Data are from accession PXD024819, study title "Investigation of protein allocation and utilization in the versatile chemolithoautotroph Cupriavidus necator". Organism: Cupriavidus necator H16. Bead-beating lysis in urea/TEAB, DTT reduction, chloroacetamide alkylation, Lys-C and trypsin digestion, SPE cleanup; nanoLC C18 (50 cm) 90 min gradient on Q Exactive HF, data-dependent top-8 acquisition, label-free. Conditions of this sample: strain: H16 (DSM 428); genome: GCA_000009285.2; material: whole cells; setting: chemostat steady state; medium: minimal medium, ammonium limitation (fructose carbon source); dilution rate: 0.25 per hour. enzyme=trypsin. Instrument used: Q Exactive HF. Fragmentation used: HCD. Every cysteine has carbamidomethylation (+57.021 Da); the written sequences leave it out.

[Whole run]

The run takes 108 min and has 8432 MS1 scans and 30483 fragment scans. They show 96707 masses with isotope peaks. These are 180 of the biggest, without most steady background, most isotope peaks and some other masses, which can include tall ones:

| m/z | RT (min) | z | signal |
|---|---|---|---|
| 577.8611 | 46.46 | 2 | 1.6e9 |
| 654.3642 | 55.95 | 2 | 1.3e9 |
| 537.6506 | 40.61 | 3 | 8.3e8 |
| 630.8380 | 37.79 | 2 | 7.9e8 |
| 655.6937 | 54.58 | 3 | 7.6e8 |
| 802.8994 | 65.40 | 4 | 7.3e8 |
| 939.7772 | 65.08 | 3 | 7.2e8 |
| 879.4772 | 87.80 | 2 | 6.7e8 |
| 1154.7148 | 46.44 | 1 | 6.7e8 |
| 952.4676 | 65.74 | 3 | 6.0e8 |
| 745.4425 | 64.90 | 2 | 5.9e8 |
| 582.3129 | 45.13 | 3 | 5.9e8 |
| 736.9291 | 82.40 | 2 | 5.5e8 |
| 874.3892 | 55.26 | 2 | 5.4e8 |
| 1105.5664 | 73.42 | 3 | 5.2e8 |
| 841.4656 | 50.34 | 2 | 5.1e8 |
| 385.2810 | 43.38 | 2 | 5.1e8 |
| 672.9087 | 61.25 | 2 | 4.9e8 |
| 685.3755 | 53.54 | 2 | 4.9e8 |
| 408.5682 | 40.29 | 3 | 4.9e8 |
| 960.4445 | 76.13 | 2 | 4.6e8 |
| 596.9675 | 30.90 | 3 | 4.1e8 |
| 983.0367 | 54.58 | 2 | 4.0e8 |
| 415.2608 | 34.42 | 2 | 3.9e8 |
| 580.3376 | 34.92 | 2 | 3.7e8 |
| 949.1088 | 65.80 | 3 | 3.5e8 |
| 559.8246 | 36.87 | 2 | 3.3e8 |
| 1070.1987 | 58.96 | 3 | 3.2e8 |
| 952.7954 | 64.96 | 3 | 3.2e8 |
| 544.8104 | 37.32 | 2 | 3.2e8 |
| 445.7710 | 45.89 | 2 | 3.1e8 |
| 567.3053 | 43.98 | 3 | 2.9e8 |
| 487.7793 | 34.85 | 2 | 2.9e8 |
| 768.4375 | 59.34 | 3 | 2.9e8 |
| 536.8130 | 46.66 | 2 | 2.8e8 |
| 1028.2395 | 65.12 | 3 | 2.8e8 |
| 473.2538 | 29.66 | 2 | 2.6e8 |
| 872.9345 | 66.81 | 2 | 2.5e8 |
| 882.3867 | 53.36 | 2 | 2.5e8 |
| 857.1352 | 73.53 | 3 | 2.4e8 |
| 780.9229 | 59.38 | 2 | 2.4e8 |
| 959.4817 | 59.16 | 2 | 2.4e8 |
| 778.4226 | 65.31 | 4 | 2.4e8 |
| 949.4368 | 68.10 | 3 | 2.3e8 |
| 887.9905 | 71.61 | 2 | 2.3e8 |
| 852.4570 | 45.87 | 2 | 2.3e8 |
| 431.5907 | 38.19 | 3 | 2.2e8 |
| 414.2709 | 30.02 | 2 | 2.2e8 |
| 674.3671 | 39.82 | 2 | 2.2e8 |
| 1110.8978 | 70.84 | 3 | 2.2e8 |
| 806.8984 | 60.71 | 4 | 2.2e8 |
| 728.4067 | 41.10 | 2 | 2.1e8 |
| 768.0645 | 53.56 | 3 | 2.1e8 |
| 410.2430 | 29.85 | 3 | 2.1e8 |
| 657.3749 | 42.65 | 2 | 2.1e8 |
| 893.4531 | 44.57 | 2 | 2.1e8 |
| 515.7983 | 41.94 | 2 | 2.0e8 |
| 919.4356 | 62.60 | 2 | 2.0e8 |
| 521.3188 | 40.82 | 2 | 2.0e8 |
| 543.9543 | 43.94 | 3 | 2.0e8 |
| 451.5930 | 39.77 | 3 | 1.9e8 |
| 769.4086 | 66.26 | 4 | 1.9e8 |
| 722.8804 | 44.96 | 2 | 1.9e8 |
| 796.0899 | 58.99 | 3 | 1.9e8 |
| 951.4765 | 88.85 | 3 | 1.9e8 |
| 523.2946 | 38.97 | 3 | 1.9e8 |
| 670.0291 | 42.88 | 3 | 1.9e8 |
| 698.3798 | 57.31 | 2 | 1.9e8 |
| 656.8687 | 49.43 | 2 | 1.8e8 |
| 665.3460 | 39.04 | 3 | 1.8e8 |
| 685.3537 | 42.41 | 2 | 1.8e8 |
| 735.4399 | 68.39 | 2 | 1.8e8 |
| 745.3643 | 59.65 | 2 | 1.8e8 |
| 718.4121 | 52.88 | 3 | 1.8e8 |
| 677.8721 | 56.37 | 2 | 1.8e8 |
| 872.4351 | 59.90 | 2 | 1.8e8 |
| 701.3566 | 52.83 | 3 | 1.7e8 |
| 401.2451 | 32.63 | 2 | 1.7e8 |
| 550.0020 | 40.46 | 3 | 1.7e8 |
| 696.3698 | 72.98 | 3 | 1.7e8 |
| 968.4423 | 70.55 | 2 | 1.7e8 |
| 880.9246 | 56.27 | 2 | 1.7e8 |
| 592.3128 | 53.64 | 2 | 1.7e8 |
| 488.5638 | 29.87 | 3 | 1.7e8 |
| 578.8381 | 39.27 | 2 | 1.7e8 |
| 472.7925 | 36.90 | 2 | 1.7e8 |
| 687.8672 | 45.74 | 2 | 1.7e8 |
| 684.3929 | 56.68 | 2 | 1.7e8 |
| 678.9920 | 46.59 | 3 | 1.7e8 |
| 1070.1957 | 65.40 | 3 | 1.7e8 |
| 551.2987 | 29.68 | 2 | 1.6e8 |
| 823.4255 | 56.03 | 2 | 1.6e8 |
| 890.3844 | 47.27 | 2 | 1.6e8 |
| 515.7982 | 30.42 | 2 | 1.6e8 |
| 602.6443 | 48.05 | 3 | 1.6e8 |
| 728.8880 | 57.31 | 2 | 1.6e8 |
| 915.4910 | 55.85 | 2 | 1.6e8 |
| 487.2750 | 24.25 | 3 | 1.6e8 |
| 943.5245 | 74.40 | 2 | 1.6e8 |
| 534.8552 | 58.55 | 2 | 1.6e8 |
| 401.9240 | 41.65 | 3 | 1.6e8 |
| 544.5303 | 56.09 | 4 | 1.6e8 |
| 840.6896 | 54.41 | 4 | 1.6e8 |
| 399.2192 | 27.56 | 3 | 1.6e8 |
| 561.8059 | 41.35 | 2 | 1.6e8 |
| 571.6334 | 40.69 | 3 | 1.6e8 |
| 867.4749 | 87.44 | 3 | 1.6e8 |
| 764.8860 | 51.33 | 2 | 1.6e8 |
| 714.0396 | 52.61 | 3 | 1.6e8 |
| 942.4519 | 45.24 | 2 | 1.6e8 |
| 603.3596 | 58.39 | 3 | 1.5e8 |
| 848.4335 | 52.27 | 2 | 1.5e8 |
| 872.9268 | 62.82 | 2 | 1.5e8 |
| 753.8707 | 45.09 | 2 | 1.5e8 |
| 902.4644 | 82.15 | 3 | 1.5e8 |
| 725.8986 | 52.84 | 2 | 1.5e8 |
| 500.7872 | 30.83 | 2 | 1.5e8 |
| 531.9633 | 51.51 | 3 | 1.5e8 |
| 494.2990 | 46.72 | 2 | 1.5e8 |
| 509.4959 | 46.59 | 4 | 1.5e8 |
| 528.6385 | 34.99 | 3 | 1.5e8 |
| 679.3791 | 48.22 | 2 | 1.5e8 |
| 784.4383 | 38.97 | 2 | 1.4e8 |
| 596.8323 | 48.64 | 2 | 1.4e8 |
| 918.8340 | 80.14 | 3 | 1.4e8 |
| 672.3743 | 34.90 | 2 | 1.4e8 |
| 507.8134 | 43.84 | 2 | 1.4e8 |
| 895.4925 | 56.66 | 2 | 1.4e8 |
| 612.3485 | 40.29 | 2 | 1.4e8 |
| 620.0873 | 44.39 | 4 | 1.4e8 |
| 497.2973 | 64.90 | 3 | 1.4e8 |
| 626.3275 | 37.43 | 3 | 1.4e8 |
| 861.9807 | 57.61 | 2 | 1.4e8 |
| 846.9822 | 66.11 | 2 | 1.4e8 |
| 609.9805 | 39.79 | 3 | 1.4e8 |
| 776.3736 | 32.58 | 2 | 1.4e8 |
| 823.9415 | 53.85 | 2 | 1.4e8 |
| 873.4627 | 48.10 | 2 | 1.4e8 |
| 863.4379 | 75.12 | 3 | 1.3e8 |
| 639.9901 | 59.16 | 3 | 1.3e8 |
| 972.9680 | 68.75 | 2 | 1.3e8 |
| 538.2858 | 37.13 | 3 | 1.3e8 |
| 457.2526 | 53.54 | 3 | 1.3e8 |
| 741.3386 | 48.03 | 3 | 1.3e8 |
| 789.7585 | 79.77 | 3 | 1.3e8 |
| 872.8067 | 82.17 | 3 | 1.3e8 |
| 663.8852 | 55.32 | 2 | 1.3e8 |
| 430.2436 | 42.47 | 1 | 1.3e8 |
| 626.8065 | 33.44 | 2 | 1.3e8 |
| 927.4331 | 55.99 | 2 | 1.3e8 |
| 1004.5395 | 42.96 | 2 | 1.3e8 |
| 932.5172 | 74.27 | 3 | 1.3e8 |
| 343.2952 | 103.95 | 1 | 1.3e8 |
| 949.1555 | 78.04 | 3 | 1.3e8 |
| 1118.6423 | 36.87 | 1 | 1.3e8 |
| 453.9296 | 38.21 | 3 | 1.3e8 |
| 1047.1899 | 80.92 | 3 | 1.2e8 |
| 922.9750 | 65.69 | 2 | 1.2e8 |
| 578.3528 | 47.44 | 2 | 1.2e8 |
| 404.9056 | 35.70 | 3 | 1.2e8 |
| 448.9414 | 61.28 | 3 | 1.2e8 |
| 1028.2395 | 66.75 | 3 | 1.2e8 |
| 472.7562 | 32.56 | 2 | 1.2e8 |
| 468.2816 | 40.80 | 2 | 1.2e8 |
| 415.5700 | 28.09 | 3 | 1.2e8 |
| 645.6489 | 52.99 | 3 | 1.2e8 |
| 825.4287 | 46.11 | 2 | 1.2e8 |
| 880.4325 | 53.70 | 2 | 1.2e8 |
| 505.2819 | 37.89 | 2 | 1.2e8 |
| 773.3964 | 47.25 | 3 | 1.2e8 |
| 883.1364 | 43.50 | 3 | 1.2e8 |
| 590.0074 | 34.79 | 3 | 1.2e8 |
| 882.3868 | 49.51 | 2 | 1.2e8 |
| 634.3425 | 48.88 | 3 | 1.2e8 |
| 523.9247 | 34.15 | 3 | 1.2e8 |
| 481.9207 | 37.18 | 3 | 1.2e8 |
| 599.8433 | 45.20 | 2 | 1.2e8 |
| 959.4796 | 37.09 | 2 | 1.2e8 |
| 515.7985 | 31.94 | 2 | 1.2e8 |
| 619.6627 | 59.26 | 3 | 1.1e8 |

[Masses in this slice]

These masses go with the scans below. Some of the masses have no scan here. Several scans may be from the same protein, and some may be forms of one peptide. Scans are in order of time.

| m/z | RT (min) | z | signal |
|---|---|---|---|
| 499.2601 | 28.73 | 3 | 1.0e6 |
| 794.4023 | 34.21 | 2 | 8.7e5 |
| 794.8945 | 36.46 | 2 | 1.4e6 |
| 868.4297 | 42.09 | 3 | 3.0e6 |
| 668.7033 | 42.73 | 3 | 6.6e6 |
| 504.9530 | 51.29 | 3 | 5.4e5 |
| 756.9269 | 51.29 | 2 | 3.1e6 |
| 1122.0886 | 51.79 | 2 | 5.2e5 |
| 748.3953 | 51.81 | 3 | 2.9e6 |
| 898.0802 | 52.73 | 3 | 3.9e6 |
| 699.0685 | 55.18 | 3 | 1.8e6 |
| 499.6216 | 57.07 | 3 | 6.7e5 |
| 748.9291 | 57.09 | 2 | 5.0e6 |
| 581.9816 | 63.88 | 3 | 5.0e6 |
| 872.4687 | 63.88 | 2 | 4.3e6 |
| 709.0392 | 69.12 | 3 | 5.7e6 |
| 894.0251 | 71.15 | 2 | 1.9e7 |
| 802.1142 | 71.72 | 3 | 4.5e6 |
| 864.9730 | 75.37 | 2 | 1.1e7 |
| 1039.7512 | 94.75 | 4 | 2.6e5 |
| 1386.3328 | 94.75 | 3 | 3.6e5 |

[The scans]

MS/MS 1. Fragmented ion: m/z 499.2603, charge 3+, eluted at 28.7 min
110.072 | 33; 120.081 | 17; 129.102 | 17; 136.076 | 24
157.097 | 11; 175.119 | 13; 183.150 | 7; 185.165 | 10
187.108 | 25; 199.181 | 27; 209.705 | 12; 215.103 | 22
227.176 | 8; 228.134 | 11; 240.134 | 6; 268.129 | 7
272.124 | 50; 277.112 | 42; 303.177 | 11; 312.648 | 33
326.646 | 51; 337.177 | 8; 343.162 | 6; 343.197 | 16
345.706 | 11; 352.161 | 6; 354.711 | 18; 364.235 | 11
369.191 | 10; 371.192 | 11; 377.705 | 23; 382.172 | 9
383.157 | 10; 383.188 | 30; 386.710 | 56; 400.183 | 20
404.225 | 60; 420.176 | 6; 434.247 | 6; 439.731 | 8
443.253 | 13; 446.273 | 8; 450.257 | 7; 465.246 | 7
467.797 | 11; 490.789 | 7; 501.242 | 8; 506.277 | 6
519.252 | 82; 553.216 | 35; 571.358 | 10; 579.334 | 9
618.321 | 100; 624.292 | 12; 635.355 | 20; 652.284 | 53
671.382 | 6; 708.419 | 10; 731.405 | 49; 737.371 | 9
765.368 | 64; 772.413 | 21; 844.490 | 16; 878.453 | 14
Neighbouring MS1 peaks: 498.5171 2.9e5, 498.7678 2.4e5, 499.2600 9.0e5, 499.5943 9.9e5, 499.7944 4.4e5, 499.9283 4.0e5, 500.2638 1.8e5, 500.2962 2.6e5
Leading candidate: HYHDVLIVDTAGR (confident, 99%)
Peak assignments: 618.321 [y6], 519.252 [y5], 765.368 [b6], 404.225 [y4], 652.284 [b5], 326.646 [b5(2+)], 731.405 [y7], 277.112 [b4(2+)], 553.216 [b4], 110.072 [imm H], 383.188 [b6(2+)], 199.181 [internal LI-CO], 187.108 [internal DV-CO], 136.076 [imm Y], 215.103 [internal DV], 844.490 [y8], 878.453 [b7], 175.119 [y1], 624.292 [a5], 303.177 [y3], 737.371 [a6], 439.731 [b7(2+)], 227.176 [internal LI], 501.242 [y5-H2O], 465.246 [internal HDVL], 420.176 [b3-H2O], 352.161 [internal HDV]

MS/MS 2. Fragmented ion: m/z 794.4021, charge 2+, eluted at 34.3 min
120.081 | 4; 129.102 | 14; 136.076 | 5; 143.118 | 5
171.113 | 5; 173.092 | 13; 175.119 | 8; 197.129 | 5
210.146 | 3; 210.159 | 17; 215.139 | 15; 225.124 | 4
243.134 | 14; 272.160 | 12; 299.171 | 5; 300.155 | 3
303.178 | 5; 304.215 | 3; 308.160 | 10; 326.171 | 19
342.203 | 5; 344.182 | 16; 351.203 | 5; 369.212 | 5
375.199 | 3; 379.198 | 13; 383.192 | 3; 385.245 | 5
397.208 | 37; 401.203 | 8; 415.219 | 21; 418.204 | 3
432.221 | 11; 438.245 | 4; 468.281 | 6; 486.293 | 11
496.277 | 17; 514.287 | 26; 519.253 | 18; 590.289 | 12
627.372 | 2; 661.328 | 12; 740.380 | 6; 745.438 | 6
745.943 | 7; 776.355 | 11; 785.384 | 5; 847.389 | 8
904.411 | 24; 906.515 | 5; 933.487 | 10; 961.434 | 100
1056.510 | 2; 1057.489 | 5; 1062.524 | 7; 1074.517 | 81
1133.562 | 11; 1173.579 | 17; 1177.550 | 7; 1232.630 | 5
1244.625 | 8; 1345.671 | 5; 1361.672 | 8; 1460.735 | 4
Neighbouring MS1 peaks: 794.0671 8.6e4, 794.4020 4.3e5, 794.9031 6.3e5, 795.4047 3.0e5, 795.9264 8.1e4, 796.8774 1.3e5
Leading candidate: ELTAVIGGADAASGNNK (confident, 99%)
Peak assignments: 961.434 [y11], 1074.517 [y12], 397.208 [b4-H2O], 514.287 [b5], 904.411 [y10], 415.219 [b4], 326.171 [b3-H2O], 519.253 [y5], 1173.579 [y13], 496.277 [b5-H2O], 344.182 [b3], 215.139 [a2], 129.102 [y1-H2O], 243.134 [b2], 173.092 [internal TA], 661.328 [y7], 272.160 [internal TAV], 590.289 [y6], 486.293 [a5], 432.221 [y4], 776.355 [y8], 1244.625 [y14], 847.389 [y9], 143.118 [internal AV-CO], 171.113 [internal AV], 1057.489 [y12-NH3], 385.245 [internal LTAV], 1345.671 [y15], 299.171 [internal IGGA], 225.124 [b2-H2O], 375.199 [y3], 627.372 [b6], 1056.510 [y12-H2O]

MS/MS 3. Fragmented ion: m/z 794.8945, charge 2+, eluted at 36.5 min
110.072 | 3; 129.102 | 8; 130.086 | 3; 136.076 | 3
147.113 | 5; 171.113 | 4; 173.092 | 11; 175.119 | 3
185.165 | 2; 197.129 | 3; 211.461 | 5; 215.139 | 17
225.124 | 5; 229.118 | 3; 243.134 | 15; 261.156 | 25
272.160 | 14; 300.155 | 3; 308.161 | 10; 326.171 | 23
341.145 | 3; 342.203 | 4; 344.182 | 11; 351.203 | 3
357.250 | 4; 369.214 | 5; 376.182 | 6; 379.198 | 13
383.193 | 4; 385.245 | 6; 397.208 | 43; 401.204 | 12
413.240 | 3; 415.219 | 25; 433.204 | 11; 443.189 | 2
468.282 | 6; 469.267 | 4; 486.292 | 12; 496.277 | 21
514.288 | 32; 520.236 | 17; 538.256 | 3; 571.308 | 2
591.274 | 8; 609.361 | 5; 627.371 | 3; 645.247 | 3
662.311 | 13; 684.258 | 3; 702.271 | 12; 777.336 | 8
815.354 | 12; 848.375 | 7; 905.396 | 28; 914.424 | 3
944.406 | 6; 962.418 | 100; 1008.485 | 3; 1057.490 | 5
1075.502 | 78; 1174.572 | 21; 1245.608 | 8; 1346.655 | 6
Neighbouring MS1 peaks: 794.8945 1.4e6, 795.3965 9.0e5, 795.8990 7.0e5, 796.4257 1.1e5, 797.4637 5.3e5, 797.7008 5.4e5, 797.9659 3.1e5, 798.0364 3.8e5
Relative to scan 2, the neutral mass is about 0.98 Da heavier. The peaks in common include that scan's b2, b3, b4, b5 and b6. Moved by the same mass: scan 2's y3 to 376.182, y4 to 433.204, y5 to 520.236, y6 to 591.274, y7 to 662.311.
Leading candidate: ELTAVIGGADAASGN(+0.98)NK (fairly confident, 95%) or ELTAVIGGADAASGNN(+0.98)K (doubtful, 5%)
Peak assignments, taking the likeliest candidate: 962.418 [y11], 1075.502 [y12], 397.208 [b4-H2O], 514.288 [b5], 905.396 [y10], 261.156 [y2], 415.219 [b4], 326.171 [b3-H2O], 496.277 [b5-H2O], 1174.572 [y13], 520.236 [y5], 215.139 [a2], 243.134 [b2], 272.160 [internal TAV], 662.311 [y7], 486.292 [a5], 173.092 [internal TA], 344.182 [b3], 433.204 [y4], 777.336 [y8], 129.102 [y1-H2O], 591.274 [y6], 1245.608 [y14], 848.375 [y9], 385.245 [internal LTAV], 944.406 [y11-H2O], 1346.655 [y15], 376.182 [y3], 609.361 [b6-H2O], 147.113 [y1], 225.124 [b2-H2O], 1057.490 [y12-H2O], 171.113 [internal AV], 627.371 [b6], 538.256 [y12(2+)], 130.086 [y1-NH3]

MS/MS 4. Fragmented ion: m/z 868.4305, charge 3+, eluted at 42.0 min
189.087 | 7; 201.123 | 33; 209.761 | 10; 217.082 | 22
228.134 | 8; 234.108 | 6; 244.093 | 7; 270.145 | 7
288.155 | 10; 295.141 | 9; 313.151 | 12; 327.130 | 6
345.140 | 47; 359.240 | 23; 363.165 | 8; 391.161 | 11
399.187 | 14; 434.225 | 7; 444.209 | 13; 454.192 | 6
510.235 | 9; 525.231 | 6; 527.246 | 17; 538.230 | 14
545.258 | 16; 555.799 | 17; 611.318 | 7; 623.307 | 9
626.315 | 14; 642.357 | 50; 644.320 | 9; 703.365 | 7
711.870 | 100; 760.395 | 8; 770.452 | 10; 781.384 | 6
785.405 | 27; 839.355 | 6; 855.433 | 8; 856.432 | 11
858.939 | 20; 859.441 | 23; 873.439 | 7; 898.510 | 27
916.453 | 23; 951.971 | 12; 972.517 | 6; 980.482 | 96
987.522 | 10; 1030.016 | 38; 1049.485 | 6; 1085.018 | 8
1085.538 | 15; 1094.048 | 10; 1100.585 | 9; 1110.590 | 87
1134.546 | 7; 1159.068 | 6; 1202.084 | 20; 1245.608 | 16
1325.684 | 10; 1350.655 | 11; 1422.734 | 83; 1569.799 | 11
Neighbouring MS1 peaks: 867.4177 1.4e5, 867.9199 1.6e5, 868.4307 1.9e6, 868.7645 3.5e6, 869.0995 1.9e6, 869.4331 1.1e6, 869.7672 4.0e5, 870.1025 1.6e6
Leading candidate: TVSEQVGADFFPSQPDQKPADIAR (confident, 99%)
Peak assignments: 711.870 [y13(2+)], 980.482 [y18(2+)], 1110.590 [y10], 1422.734 [y13], 642.357 [y6], 345.140 [internal SEQ], 1030.016 [y19(2+)], 201.123 [b2], 898.510 [y8], 785.405 [y14(2+)], 916.453 [y16(2+)], 359.240 [y3], 859.441 [y15(2+) 13C], 217.082 [internal SE], 858.939 [y15(2+)], 1202.084 [y22(2+)], 527.246 [b5-H2O], 555.799 [y10(2+)], 545.258 [b5], 1085.538 [y20-NH3(2+)], 626.315 [b6-H2O], 399.187 [b4-H2O], 444.209 [internal VSEQ], 951.971 [y17(2+)], 313.151 [internal PSQ], 391.161 [internal GADF], 1569.799 [y14], 1094.048 [y20(2+)], 288.155 [b3], 1325.684 [y12], 770.452 [y7], 295.141 [internal PSQ-H2O], 644.320 [b6], 228.134 [internal QV], 244.093 [internal DQ], 611.318 [y11-NH3(2+)], 189.087 [internal SE-CO], 270.145 [b3-H2O], 525.231 [internal PSQPD], 327.130 [internal SEQ-H2O]

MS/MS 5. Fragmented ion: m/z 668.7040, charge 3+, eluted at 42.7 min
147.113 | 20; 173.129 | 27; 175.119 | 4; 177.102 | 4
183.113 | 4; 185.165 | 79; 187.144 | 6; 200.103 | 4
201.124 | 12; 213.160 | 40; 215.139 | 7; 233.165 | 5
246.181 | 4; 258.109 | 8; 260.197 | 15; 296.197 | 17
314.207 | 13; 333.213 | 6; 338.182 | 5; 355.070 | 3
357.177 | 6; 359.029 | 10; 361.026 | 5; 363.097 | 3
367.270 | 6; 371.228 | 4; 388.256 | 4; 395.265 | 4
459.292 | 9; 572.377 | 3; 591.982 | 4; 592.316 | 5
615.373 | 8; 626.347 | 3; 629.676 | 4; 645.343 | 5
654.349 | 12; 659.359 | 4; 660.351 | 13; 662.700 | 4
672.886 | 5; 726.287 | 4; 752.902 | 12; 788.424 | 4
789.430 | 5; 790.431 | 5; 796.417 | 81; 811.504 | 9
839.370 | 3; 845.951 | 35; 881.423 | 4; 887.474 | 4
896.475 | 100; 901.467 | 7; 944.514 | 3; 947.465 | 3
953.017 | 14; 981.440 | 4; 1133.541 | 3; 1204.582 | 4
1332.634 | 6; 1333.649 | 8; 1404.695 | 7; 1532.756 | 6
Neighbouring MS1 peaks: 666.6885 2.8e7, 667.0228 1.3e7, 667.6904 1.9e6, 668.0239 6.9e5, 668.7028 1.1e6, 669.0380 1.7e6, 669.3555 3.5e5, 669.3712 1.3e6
Leading candidate: VLTVSCDVYRPAAIAQLK (confident, 99%)
Peak assignments: 896.475 [y16(2+)], 796.417 [y14(2+)], 185.165 [a2], 213.160 [b2], 845.951 [y15(2+)], 173.129 [internal TV-CO], 147.113 [y1], 296.197 [b3-H2O], 260.197 [y2], 953.017 [y17(2+)], 314.207 [b3], 752.902 [y13(2+)], 201.124 [internal TV], 811.504 [y8], 459.292 [y4], 615.373 [y11(2+)], 215.139 [internal LT], 187.144 [internal LT-CO], 672.886 [y12(2+)], 200.103 [internal AQ], 662.700 [prec-H2O(3+)], 388.256 [y3], 183.113 [internal TV-H2O], 395.265 [b4-H2O], 371.228 [y3-NH3], 887.474 [y16-H2O(2+)], 363.097 [internal SCD], 572.377 [y5]

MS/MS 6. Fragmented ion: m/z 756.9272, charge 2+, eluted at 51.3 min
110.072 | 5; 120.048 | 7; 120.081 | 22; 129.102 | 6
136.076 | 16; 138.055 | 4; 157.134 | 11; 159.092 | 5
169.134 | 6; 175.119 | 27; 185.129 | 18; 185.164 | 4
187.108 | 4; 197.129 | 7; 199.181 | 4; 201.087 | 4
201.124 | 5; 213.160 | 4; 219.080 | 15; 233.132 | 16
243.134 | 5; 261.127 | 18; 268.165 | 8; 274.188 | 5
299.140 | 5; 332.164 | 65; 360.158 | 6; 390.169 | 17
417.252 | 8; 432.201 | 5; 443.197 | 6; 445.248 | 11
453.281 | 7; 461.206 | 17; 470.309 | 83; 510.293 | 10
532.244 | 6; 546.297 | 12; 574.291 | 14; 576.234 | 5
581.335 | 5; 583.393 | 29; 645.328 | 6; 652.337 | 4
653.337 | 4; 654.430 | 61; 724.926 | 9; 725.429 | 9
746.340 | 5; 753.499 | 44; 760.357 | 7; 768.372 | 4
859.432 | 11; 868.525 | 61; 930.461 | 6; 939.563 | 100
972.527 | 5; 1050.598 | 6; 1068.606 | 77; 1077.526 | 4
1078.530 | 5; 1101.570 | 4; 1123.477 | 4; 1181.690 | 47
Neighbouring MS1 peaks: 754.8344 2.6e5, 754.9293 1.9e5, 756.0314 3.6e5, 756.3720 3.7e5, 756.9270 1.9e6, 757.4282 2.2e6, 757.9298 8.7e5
Leading candidate: LAM(+15.99)LEADVALPVVR (confident, 99%)
Peak assignments: 939.563 [y9], 470.309 [y4], 1068.606 [y10], 332.164 [b3], 654.430 [y6], 868.525 [y8], 1181.690 [y11], 753.499 [y7], 583.393 [y5], 175.119 [y1], 261.127 [internal M(+15.99)L], 185.129 [b2], 461.206 [internal AM(+15.99)LE], 390.169 [internal M(+15.99)LE], 233.132 [internal M(+15.99)L-CO], 219.080 [internal AM(+15.99)], 574.291 [b5], 546.297 [a5], 445.248 [b4], 157.134 [a2], 510.293 [b5-CH4SO], 725.429 [prec-CH4SO(2+) 13C], 724.926 [prec-CH4SO(2+)], 268.165 [b3-CH4SO], 417.252 [a4], 197.129 [internal PV], 760.357 [b7], 453.281 [y4-NH3], 169.134 [internal PV-CO], 1050.598 [y10-H2O], 645.328 [b6], 930.461 [b9], 274.188 [y2], 243.134 [internal LE], 201.087 [internal EA]

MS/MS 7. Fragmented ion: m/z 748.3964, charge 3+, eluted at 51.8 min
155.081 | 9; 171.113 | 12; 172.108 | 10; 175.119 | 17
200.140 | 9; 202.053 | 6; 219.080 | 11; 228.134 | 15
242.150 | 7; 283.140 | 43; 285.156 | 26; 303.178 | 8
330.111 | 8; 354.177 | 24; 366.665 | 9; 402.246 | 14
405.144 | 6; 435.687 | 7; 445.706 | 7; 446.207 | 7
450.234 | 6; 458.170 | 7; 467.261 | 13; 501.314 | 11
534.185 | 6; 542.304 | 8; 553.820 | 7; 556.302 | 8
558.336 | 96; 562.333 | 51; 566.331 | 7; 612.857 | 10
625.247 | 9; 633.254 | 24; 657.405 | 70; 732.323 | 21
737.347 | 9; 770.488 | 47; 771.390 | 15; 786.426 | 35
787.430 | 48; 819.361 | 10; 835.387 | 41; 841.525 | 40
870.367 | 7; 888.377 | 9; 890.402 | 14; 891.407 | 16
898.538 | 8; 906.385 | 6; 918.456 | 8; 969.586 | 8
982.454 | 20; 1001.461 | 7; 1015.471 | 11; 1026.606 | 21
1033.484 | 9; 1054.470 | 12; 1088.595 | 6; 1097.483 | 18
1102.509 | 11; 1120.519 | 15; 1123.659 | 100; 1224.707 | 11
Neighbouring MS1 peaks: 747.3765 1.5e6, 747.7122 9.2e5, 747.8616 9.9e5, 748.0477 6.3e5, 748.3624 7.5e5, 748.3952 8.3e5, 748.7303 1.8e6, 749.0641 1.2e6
Leading candidate: AM(+15.99)GEEVVSSLTPGQALVGVVQR (confident, 99%)
Peak assignments: 1123.659 [y11], 558.336 [y5], 657.405 [y6], 562.333 [y11(2+)], 770.488 [y7], 283.140 [internal PGQ], 841.525 [y8], 633.254 [b6], 354.177 [internal PGQA], 1026.606 [y10], 732.323 [b7], 175.119 [y1], 228.134 [internal VQ], 1120.519 [b11], 402.246 [y3], 467.261 [internal PGQAL], 1102.509 [b11-H2O], 219.080 [b2], 501.314 [y4], 1224.707 [y12], 612.857 [y12(2+)], 819.361 [b8], 200.140 [internal VQ-CO], 888.377 [b9-H2O], 155.081 [b2-CH4SO], 969.586 [y9], 303.178 [y2], 553.820 [y11-NH3(2+)], 566.331 [internal PGQALV], 1001.461 [b10-H2O], 405.144 [b4], 906.385 [b9], 534.185 [b5]
Likely also present: GLNLDFPLSEDM(+15.99)K [z=2] - 171.113 [b2], 285.156 [b3], 625.247 [y5], 835.387 [y7], 982.454 [y8], 1097.483 [y9]

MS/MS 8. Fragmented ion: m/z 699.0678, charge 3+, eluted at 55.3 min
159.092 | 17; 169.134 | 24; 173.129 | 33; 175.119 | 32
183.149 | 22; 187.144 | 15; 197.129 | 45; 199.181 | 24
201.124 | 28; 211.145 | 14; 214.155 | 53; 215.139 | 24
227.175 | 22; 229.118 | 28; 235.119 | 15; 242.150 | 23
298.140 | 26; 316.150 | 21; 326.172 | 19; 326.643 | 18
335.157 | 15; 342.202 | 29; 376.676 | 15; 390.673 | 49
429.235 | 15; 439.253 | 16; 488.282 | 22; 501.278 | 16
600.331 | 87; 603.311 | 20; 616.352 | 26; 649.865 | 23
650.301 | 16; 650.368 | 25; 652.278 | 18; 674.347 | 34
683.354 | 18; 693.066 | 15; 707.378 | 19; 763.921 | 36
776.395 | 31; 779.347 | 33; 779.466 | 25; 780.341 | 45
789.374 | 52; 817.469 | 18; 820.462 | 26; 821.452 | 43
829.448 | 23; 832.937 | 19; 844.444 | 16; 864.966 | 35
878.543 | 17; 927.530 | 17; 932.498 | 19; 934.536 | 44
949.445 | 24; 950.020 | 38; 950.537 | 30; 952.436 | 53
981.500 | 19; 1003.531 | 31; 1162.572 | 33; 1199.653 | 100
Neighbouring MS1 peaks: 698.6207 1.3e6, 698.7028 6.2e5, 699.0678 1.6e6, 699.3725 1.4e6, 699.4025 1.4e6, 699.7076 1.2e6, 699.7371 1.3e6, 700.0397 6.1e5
Leading candidate: QITLLLDVPVADQAARPFK (confident, 99%)
Peak assignments: 1199.653 [y11], 600.331 [y11(2+)], 214.155 [a2], 763.921 [y14(2+)], 1003.531 [y9], 342.202 [internal LLD], 820.462 [y15(2+)], 779.466 [b7-H2O], 650.368 [y12(2+) 13C], 242.150 [b2], 649.865 [y12(2+)], 932.498 [y8], 326.172 [b3-NH3], 707.378 [y13(2+)], 817.469 [y7], 878.543 [b8-H2O], 927.530 [y17(2+)], 439.253 [b4-NH3], 693.066 [prec-H2O(3+)]
Likely also present: DSLLLWGDIVHSHAVQFR [z=3] - 175.119 [y1], 316.150 [b3], 429.235 [b4], 844.444 [y7], 981.500 [y8]

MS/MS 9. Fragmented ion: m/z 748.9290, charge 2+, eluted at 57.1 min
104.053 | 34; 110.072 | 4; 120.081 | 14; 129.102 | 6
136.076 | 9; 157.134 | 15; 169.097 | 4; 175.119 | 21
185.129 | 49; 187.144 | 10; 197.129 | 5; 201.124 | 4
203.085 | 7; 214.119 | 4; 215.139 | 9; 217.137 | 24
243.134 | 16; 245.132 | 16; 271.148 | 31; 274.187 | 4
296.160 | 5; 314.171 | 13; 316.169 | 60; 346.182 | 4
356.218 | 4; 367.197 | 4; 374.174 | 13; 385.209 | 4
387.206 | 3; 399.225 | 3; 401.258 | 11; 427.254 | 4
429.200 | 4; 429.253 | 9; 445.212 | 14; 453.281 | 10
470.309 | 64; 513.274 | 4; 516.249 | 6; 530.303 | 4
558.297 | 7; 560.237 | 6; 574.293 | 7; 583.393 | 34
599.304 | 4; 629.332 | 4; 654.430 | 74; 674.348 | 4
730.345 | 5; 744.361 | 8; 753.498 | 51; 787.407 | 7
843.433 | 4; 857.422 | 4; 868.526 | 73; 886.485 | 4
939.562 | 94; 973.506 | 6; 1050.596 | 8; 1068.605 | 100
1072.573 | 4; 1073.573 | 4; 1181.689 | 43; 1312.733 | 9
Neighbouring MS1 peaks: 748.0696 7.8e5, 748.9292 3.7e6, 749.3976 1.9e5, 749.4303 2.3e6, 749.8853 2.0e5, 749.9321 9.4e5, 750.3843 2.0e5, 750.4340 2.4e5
Against scan 6, the neutral mass is about 16.00 Da lighter. Recurring here: scan 6's y4, y5, y6, y7, y8, y9, y10 and y11. Moved by the same mass: scan 6's b3 to 316.169, b4 to 429.253, b5 to 558.297, b6 to 629.332, b7 to 744.361.
Leading candidate: LAMLEADVALPVVR (confident, 99%)
Peak assignments: 1068.605 [y10], 939.562 [y9], 654.430 [y6], 868.526 [y8], 470.309 [y4], 316.169 [b3], 753.498 [y7], 185.129 [b2], 1181.689 [y11], 104.053 [imm M], 583.393 [y5], 217.137 [internal ML-CO], 175.119 [y1], 245.132 [internal ML], 243.134 [internal LE], 157.134 [a2], 445.212 [internal AMLE], 374.174 [internal MLE], 314.171 [internal LEA], 401.258 [a4], 453.281 [y4-NH3], 1312.733 [y12], 429.253 [b4], 1050.596 [y10-H2O], 744.361 [b7], 558.297 [b5], 203.085 [internal AM], 296.160 [internal LEA-H2O], 197.129 [internal PV], 530.303 [a5], 843.433 [b8], 274.187 [y2], 629.332 [b6], 429.200 [internal LEAD], 399.225 [internal DVAL]
Likely also present: TIPAFAPGDTVVVSVNVVEGNR [z=3] - 215.139 [b2], 346.182 [y3], 574.293 [y5], 787.407 [y7], 973.506 [y9], 1072.573 [y10]

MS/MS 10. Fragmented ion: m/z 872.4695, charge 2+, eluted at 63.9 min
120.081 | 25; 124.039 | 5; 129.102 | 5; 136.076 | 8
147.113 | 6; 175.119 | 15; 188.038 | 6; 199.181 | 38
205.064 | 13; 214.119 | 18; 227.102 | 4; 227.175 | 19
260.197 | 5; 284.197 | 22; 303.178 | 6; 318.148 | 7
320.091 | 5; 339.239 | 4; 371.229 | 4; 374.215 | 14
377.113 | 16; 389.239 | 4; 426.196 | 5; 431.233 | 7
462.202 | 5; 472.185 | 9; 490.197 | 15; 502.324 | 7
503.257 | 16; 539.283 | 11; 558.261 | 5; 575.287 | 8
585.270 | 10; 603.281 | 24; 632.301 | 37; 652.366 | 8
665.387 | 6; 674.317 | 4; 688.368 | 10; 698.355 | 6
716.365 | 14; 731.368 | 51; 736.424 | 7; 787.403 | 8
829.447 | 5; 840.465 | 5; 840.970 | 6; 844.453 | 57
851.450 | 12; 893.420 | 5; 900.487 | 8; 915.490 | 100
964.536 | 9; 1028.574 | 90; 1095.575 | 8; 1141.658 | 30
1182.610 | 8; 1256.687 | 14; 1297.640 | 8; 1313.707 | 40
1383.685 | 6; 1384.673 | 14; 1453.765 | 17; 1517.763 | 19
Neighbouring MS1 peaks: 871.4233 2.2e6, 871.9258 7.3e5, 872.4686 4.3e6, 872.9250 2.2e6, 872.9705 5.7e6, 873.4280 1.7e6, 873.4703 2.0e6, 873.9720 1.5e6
Leading candidate: ILGM(+15.99)GDILALVEEAQR (confident, 99%)
Peak assignments: 915.490 [y8], 1028.574 [y9], 844.453 [y7], 731.368 [y6], 1313.707 [y12], 199.181 [a2], 632.301 [y5], 1141.658 [y10], 603.281 [b6], 284.197 [b3], 1517.763 [y14], 227.175 [b2], 1453.765 [y14-CH4SO], 377.113 [internal GM(+15.99)GD], 503.257 [y4], 175.119 [y1], 716.365 [b7], 1256.687 [y11], 374.215 [y3], 205.064 [internal GM(+15.99)], 539.283 [b6-CH4SO], 585.270 [b6-H2O], 688.368 [a7], 652.366 [b7-CH4SO], 900.487 [b9], 575.287 [a6], 318.148 [internal LGM(+15.99)], 431.233 [b4], 840.970 [prec-CH4SO(2+) 13C], 303.178 [y2], 698.355 [b7-H2O], 829.447 [b8], 320.091 [internal M(+15.99)GD], 840.465 [prec-CH4SO(2+)]

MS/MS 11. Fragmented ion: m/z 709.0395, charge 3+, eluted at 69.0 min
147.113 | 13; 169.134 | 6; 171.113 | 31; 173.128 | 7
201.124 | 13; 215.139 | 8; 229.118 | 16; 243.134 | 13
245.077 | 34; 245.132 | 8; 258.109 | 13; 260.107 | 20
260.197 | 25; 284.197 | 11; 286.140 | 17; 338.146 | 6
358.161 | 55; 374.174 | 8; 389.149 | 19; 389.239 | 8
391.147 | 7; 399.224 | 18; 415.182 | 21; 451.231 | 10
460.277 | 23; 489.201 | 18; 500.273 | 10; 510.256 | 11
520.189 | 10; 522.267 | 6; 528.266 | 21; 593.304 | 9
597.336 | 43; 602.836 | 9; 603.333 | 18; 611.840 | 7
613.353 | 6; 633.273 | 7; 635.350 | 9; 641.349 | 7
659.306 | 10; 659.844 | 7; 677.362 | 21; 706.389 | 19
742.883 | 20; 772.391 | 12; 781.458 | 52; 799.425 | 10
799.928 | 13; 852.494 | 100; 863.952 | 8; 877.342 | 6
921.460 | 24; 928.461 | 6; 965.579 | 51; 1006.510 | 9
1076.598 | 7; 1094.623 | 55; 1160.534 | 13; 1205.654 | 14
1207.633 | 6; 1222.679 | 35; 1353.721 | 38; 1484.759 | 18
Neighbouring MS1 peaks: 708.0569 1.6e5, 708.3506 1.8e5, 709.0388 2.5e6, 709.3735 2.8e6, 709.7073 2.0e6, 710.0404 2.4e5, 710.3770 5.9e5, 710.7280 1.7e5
Leading candidate: LGIDELMMQEIAALHAELK (confident, 99%)
Peak assignments: 852.494 [y8], 358.161 [internal IDE], 1094.623 [y10], 781.458 [y7], 965.579 [y9], 597.336 [y5], 1353.721 [y12], 1222.679 [y11], 245.077 [internal DE], 171.113 [b2], 260.197 [y2], 921.460 [y16(2+)], 460.277 [y4], 528.266 [b5], 677.362 [y12(2+)], 415.182 [internal GIDE], 260.107 [internal MQ], 742.883 [y13(2+)], 389.149 [internal MQE], 603.333 [y11-NH3(2+)], 489.201 [internal DELM], 399.224 [b4], 1484.759 [y13], 286.140 [internal GID], 229.118 [internal ID], 1205.654 [y11-NH3], 201.124 [internal ID-CO], 243.134 [internal EL], 1160.534 [b10], 147.113 [y1], 799.928 [y14(2+) 13C], 258.109 [internal QE], 772.391 [b7], 510.256 [b5-H2O], 284.197 [b3], 500.273 [a5], 799.425 [y14(2+)], 520.189 [internal MMQE], 451.231 [internal LHAE], 602.836 [y11-H2O(2+)], 1006.510 [y18(2+)], 245.132 [internal LM], 215.139 [internal EL-CO], 389.239 [y3], 863.952 [y15(2+)], 374.174 [internal ELM], 641.349 [b6], 611.840 [y11(2+)], 391.147 [internal MMQ], 613.353 [a6], 338.146 [internal HAE]

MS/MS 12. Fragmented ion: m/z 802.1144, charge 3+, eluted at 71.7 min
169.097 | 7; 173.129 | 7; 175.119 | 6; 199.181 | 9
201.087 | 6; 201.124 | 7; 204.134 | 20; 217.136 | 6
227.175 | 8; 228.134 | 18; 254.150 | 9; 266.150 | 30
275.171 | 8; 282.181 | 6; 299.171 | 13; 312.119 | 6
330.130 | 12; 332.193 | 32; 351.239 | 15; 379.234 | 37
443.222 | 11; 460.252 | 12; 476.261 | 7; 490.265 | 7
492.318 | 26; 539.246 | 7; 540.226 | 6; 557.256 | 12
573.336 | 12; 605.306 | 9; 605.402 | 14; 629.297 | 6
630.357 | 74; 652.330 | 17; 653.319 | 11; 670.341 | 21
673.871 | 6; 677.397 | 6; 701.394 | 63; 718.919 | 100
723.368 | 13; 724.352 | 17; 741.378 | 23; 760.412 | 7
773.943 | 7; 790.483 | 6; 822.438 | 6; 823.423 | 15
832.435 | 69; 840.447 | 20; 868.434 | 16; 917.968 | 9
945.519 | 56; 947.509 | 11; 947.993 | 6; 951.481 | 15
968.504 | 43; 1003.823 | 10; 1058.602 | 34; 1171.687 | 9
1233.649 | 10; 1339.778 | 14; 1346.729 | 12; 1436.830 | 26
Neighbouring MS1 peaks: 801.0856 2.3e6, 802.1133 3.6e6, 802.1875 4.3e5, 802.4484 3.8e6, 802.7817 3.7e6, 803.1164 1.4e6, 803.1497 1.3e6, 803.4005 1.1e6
Leading candidate: EAELNLAVQPPAIILMAGLQGAGK (confident, 99%)
Peak assignments: 718.919 [y15(2+)], 630.357 [y7], 832.435 [y9], 701.394 [y8], 945.519 [y10], 968.504 [b9], 379.234 [internal PPAI], 1058.602 [y11], 332.193 [y4], 266.150 [internal PPA], 492.318 [internal PPAII], 1436.830 [y15], 741.378 [b7], 670.341 [b6], 204.134 [y2], 840.447 [b8], 228.134 [internal LN], 652.330 [b6-H2O], 724.352 [b7-NH3], 951.481 [b9-NH3], 823.423 [b8-NH3], 1339.778 [y14], 605.402 [internal PPAIIL], 299.171 [internal NLA], 723.368 [b7-H2O], 330.130 [b3], 460.252 [y5], 557.256 [b5], 573.336 [y6], 1346.729 [b13], 653.319 [b6-NH3], 1233.649 [b12], 1171.687 [y12], 199.181 [internal II-CO], 275.171 [y3], 227.175 [internal II], 539.246 [b5-H2O], 169.097 [internal PA], 312.119 [b3-H2O], 540.226 [b5-NH3], 282.181 [internal PAI], 201.087 [b2], 822.438 [b8-H2O]

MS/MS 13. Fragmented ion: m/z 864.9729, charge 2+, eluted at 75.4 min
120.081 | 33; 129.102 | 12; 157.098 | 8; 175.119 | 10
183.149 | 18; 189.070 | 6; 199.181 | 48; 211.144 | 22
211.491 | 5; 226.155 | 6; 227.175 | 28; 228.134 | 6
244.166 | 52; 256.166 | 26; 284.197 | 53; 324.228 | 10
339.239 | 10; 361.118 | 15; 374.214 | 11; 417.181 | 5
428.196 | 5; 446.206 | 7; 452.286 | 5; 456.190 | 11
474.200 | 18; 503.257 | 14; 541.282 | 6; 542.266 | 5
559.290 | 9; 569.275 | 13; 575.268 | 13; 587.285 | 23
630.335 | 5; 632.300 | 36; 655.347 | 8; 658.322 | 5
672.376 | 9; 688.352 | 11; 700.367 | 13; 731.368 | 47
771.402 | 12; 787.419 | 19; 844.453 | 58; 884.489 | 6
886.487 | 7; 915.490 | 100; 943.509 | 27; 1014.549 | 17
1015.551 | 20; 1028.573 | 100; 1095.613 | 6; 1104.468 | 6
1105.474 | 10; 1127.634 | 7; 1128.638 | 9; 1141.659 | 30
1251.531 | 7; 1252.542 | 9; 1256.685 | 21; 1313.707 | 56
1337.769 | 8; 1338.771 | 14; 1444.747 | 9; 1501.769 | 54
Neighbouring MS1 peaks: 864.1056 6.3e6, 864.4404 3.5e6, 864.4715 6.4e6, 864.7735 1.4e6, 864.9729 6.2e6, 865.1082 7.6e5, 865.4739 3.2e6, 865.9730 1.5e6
Leading candidate: ILGMGDILALVEEAQR picked at isotope +1 (confident, 99%)
Peak assignments: 915.490 [y8], 1028.573 [y9], 844.453 [y7], 1313.707 [y12], 1501.769 [y14], 284.197 [b3], 199.181 [a2], 731.368 [y6], 632.300 [y5], 1141.659 [y10], 227.175 [b2], 587.285 [b6], 1256.685 [y11], 361.118 [internal GMGD], 503.257 [y4], 569.275 [b6-H2O], 700.367 [b7], 374.214 [y3], 175.119 [y1], 559.290 [a6], 672.376 [a7], 1444.747 [y13], 884.489 [b9], 189.070 [internal GM], 417.181 [internal MGDI]

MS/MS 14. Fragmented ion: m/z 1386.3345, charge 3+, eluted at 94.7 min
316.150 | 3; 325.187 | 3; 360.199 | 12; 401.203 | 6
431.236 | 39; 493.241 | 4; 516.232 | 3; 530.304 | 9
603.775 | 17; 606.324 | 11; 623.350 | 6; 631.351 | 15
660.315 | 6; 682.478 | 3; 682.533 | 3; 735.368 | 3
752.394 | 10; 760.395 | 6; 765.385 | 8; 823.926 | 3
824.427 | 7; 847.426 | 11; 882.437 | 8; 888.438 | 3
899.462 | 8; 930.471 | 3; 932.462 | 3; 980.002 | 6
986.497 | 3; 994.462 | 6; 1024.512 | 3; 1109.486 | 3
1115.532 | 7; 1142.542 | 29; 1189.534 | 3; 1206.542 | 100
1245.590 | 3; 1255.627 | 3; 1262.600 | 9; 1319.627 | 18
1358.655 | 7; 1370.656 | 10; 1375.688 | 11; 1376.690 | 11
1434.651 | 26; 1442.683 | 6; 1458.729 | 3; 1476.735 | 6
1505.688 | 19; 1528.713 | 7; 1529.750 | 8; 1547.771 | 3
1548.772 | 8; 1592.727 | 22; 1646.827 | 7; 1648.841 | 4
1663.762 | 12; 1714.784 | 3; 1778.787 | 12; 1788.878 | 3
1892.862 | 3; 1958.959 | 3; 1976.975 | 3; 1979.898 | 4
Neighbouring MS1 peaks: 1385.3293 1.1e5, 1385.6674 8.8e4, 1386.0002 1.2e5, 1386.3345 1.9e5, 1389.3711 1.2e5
Leading candidate: GGPLNALEFSEFITAVESLAESLDASADLPDM(+15.99)SETVANAR picked at isotope +3 (confident, 99%)
Peak assignments: 1206.542 [y11], 431.236 [y4], 1142.542 [y11-CH4SO], 1434.651 [y13], 1592.727 [y15], 1505.688 [y14], 1319.627 [y12], 603.775 [y11(2+)], 631.351 [y6], 360.199 [y3], 1778.787 [y17], 1663.762 [y16], 847.426 [y8], 1376.690 [b13 13C], 1375.688 [b13], 606.324 [b7-NH3], 752.394 [b8], 1370.656 [y13-CH4SO], 1262.600 [b12], 530.304 [y5], 1529.750 [b15-H2O], 899.462 [b9], 1548.772 [b15 13C], 882.437 [b9-NH3], 1358.655 [b13-NH3], 1646.827 [b16], 1115.532 [b11], 1528.713 [y15-CH4SO], 401.203 [internal TAVE], 660.315 [y12(2+)], 1476.735 [b14], 623.350 [b7], 994.462 [y9], 760.395 [y7], 493.241 [b6-NH3], 325.187 [b4], 1255.627 [y12-CH4SO], 1714.784 [y17-CH4SO], 735.368 [b8-NH3], 1547.771 [b15], 316.150 [internal VES], 1958.959 [b19-NH3], 986.497 [b10], 1109.486 [y10], 1458.729 [b14-H2O]

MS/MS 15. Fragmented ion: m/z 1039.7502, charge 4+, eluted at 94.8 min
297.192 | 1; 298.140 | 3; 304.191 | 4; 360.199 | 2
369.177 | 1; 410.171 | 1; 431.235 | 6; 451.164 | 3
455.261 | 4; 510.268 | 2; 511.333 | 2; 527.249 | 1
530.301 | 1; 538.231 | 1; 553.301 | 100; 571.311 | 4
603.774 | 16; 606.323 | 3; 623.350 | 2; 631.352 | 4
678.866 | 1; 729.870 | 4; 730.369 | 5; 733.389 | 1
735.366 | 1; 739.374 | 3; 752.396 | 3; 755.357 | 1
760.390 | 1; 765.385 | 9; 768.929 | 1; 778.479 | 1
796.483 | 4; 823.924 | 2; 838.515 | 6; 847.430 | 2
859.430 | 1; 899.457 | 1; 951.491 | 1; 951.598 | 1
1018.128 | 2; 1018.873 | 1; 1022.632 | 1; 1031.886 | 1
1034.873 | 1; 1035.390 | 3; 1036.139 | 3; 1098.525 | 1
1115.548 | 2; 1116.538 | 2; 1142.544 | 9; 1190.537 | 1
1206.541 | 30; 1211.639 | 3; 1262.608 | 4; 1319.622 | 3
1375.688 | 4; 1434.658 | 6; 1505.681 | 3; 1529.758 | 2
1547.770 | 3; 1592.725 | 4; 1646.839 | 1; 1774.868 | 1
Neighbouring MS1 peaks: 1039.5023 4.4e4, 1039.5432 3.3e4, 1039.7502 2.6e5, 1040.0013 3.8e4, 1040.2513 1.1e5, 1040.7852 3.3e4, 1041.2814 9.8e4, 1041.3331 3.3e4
Leading candidate: GGPLNALEFSEFITAVESLAESLDASADLPDM(+15.99)SETVANAR picked at isotope +2 (confident, 99%)
Peak assignments: 1206.541 [y11], 603.774 [y11(2+)], 1142.544 [y11-CH4SO], 431.235 [y4], 1434.658 [y13], 1262.608 [b12], 631.352 [y6], 1375.688 [b13], 1592.725 [y15], 752.396 [b8], 1319.622 [y12], 1547.770 [b15], 1505.681 [y14], 606.323 [b7-NH3], 847.430 [y8], 360.199 [y3], 1529.758 [b15-H2O], 510.268 [b6], 1115.548 [b11], 623.350 [b7], 899.457 [b9], 1098.525 [b11-NH3], 530.301 [y5], 735.366 [b8-NH3], 760.390 [y7], 1646.839 [b16]

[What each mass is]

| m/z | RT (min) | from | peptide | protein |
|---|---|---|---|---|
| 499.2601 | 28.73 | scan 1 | HYHDVLIVDTAGR | ffh |
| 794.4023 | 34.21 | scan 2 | ELTAVIGGADAASGNNK | ffh |
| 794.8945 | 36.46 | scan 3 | ELTAVIGGADAASGN(+0.98)NK (site uncertain) | ffh |
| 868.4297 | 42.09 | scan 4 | TVSEQVGADFFPSQPDQKPADIAR | ffh |
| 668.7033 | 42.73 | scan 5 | VLTVSCDVYRPAAIAQLK | ffh |
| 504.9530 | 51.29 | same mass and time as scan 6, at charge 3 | LAM(+15.99)LEADVALPVVR | ffh |
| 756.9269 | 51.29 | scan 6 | LAM(+15.99)LEADVALPVVR | ffh |
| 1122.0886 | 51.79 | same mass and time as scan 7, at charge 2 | AM(+15.99)GEEVVSSLTPGQALVGVVQR | ffh |
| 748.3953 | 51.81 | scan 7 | AM(+15.99)GEEVVSSLTPGQALVGVVQR | ffh |
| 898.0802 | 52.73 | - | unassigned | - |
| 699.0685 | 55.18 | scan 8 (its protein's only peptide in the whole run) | QITLLLDVPVADQAARPFK | Cell division protein ZipA (Q0KA10) (rests on one peptide) |
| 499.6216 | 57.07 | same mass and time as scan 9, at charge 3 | LAMLEADVALPVVR | ffh |
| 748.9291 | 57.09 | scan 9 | LAMLEADVALPVVR | ffh |
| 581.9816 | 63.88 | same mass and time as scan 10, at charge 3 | ILGM(+15.99)GDILALVEEAQR | ffh |
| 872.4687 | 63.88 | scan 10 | ILGM(+15.99)GDILALVEEAQR | ffh |
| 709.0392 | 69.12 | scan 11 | LGIDELMMQEIAALHAELK | ffh |
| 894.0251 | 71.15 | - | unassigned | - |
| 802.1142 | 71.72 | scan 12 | EAELNLAVQPPAIILMAGLQGAGK | ffh |
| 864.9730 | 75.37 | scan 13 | ILGMGDILALVEEAQR picked at isotope +1 | ffh |
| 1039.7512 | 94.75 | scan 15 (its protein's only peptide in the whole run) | GGPLNALEFSEFITAVESLAESLDASADLPDM(+15.99)SETVANAR picked at isotope +2 | Cell division protein ZipA (Q0KA10) (rests on one peptide) |
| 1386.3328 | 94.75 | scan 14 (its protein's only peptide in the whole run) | GGPLNALEFSEFITAVESLAESLDASADLPDM(+15.99)SETVANAR picked at isotope +3 | Cell division protein ZipA (Q0KA10) (rests on one peptide) |

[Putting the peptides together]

- Scans 1, 2, 3, 4, 5, 6, 7, 9, 10, 11, 12 and 13: 9 peptides of Signal recognition particle protein (ffh, Q0K6Q5). These scans cover residues 36-49, 59-121, 140-181, 190-221 and 302-317 of its 464 residues.
- Scans 8, 14 and 15: 2 peptides of Cell division protein ZipA (H16_A2061, Q0KA10). These scans cover residues 239-278 and 361-379 of its 403 residues.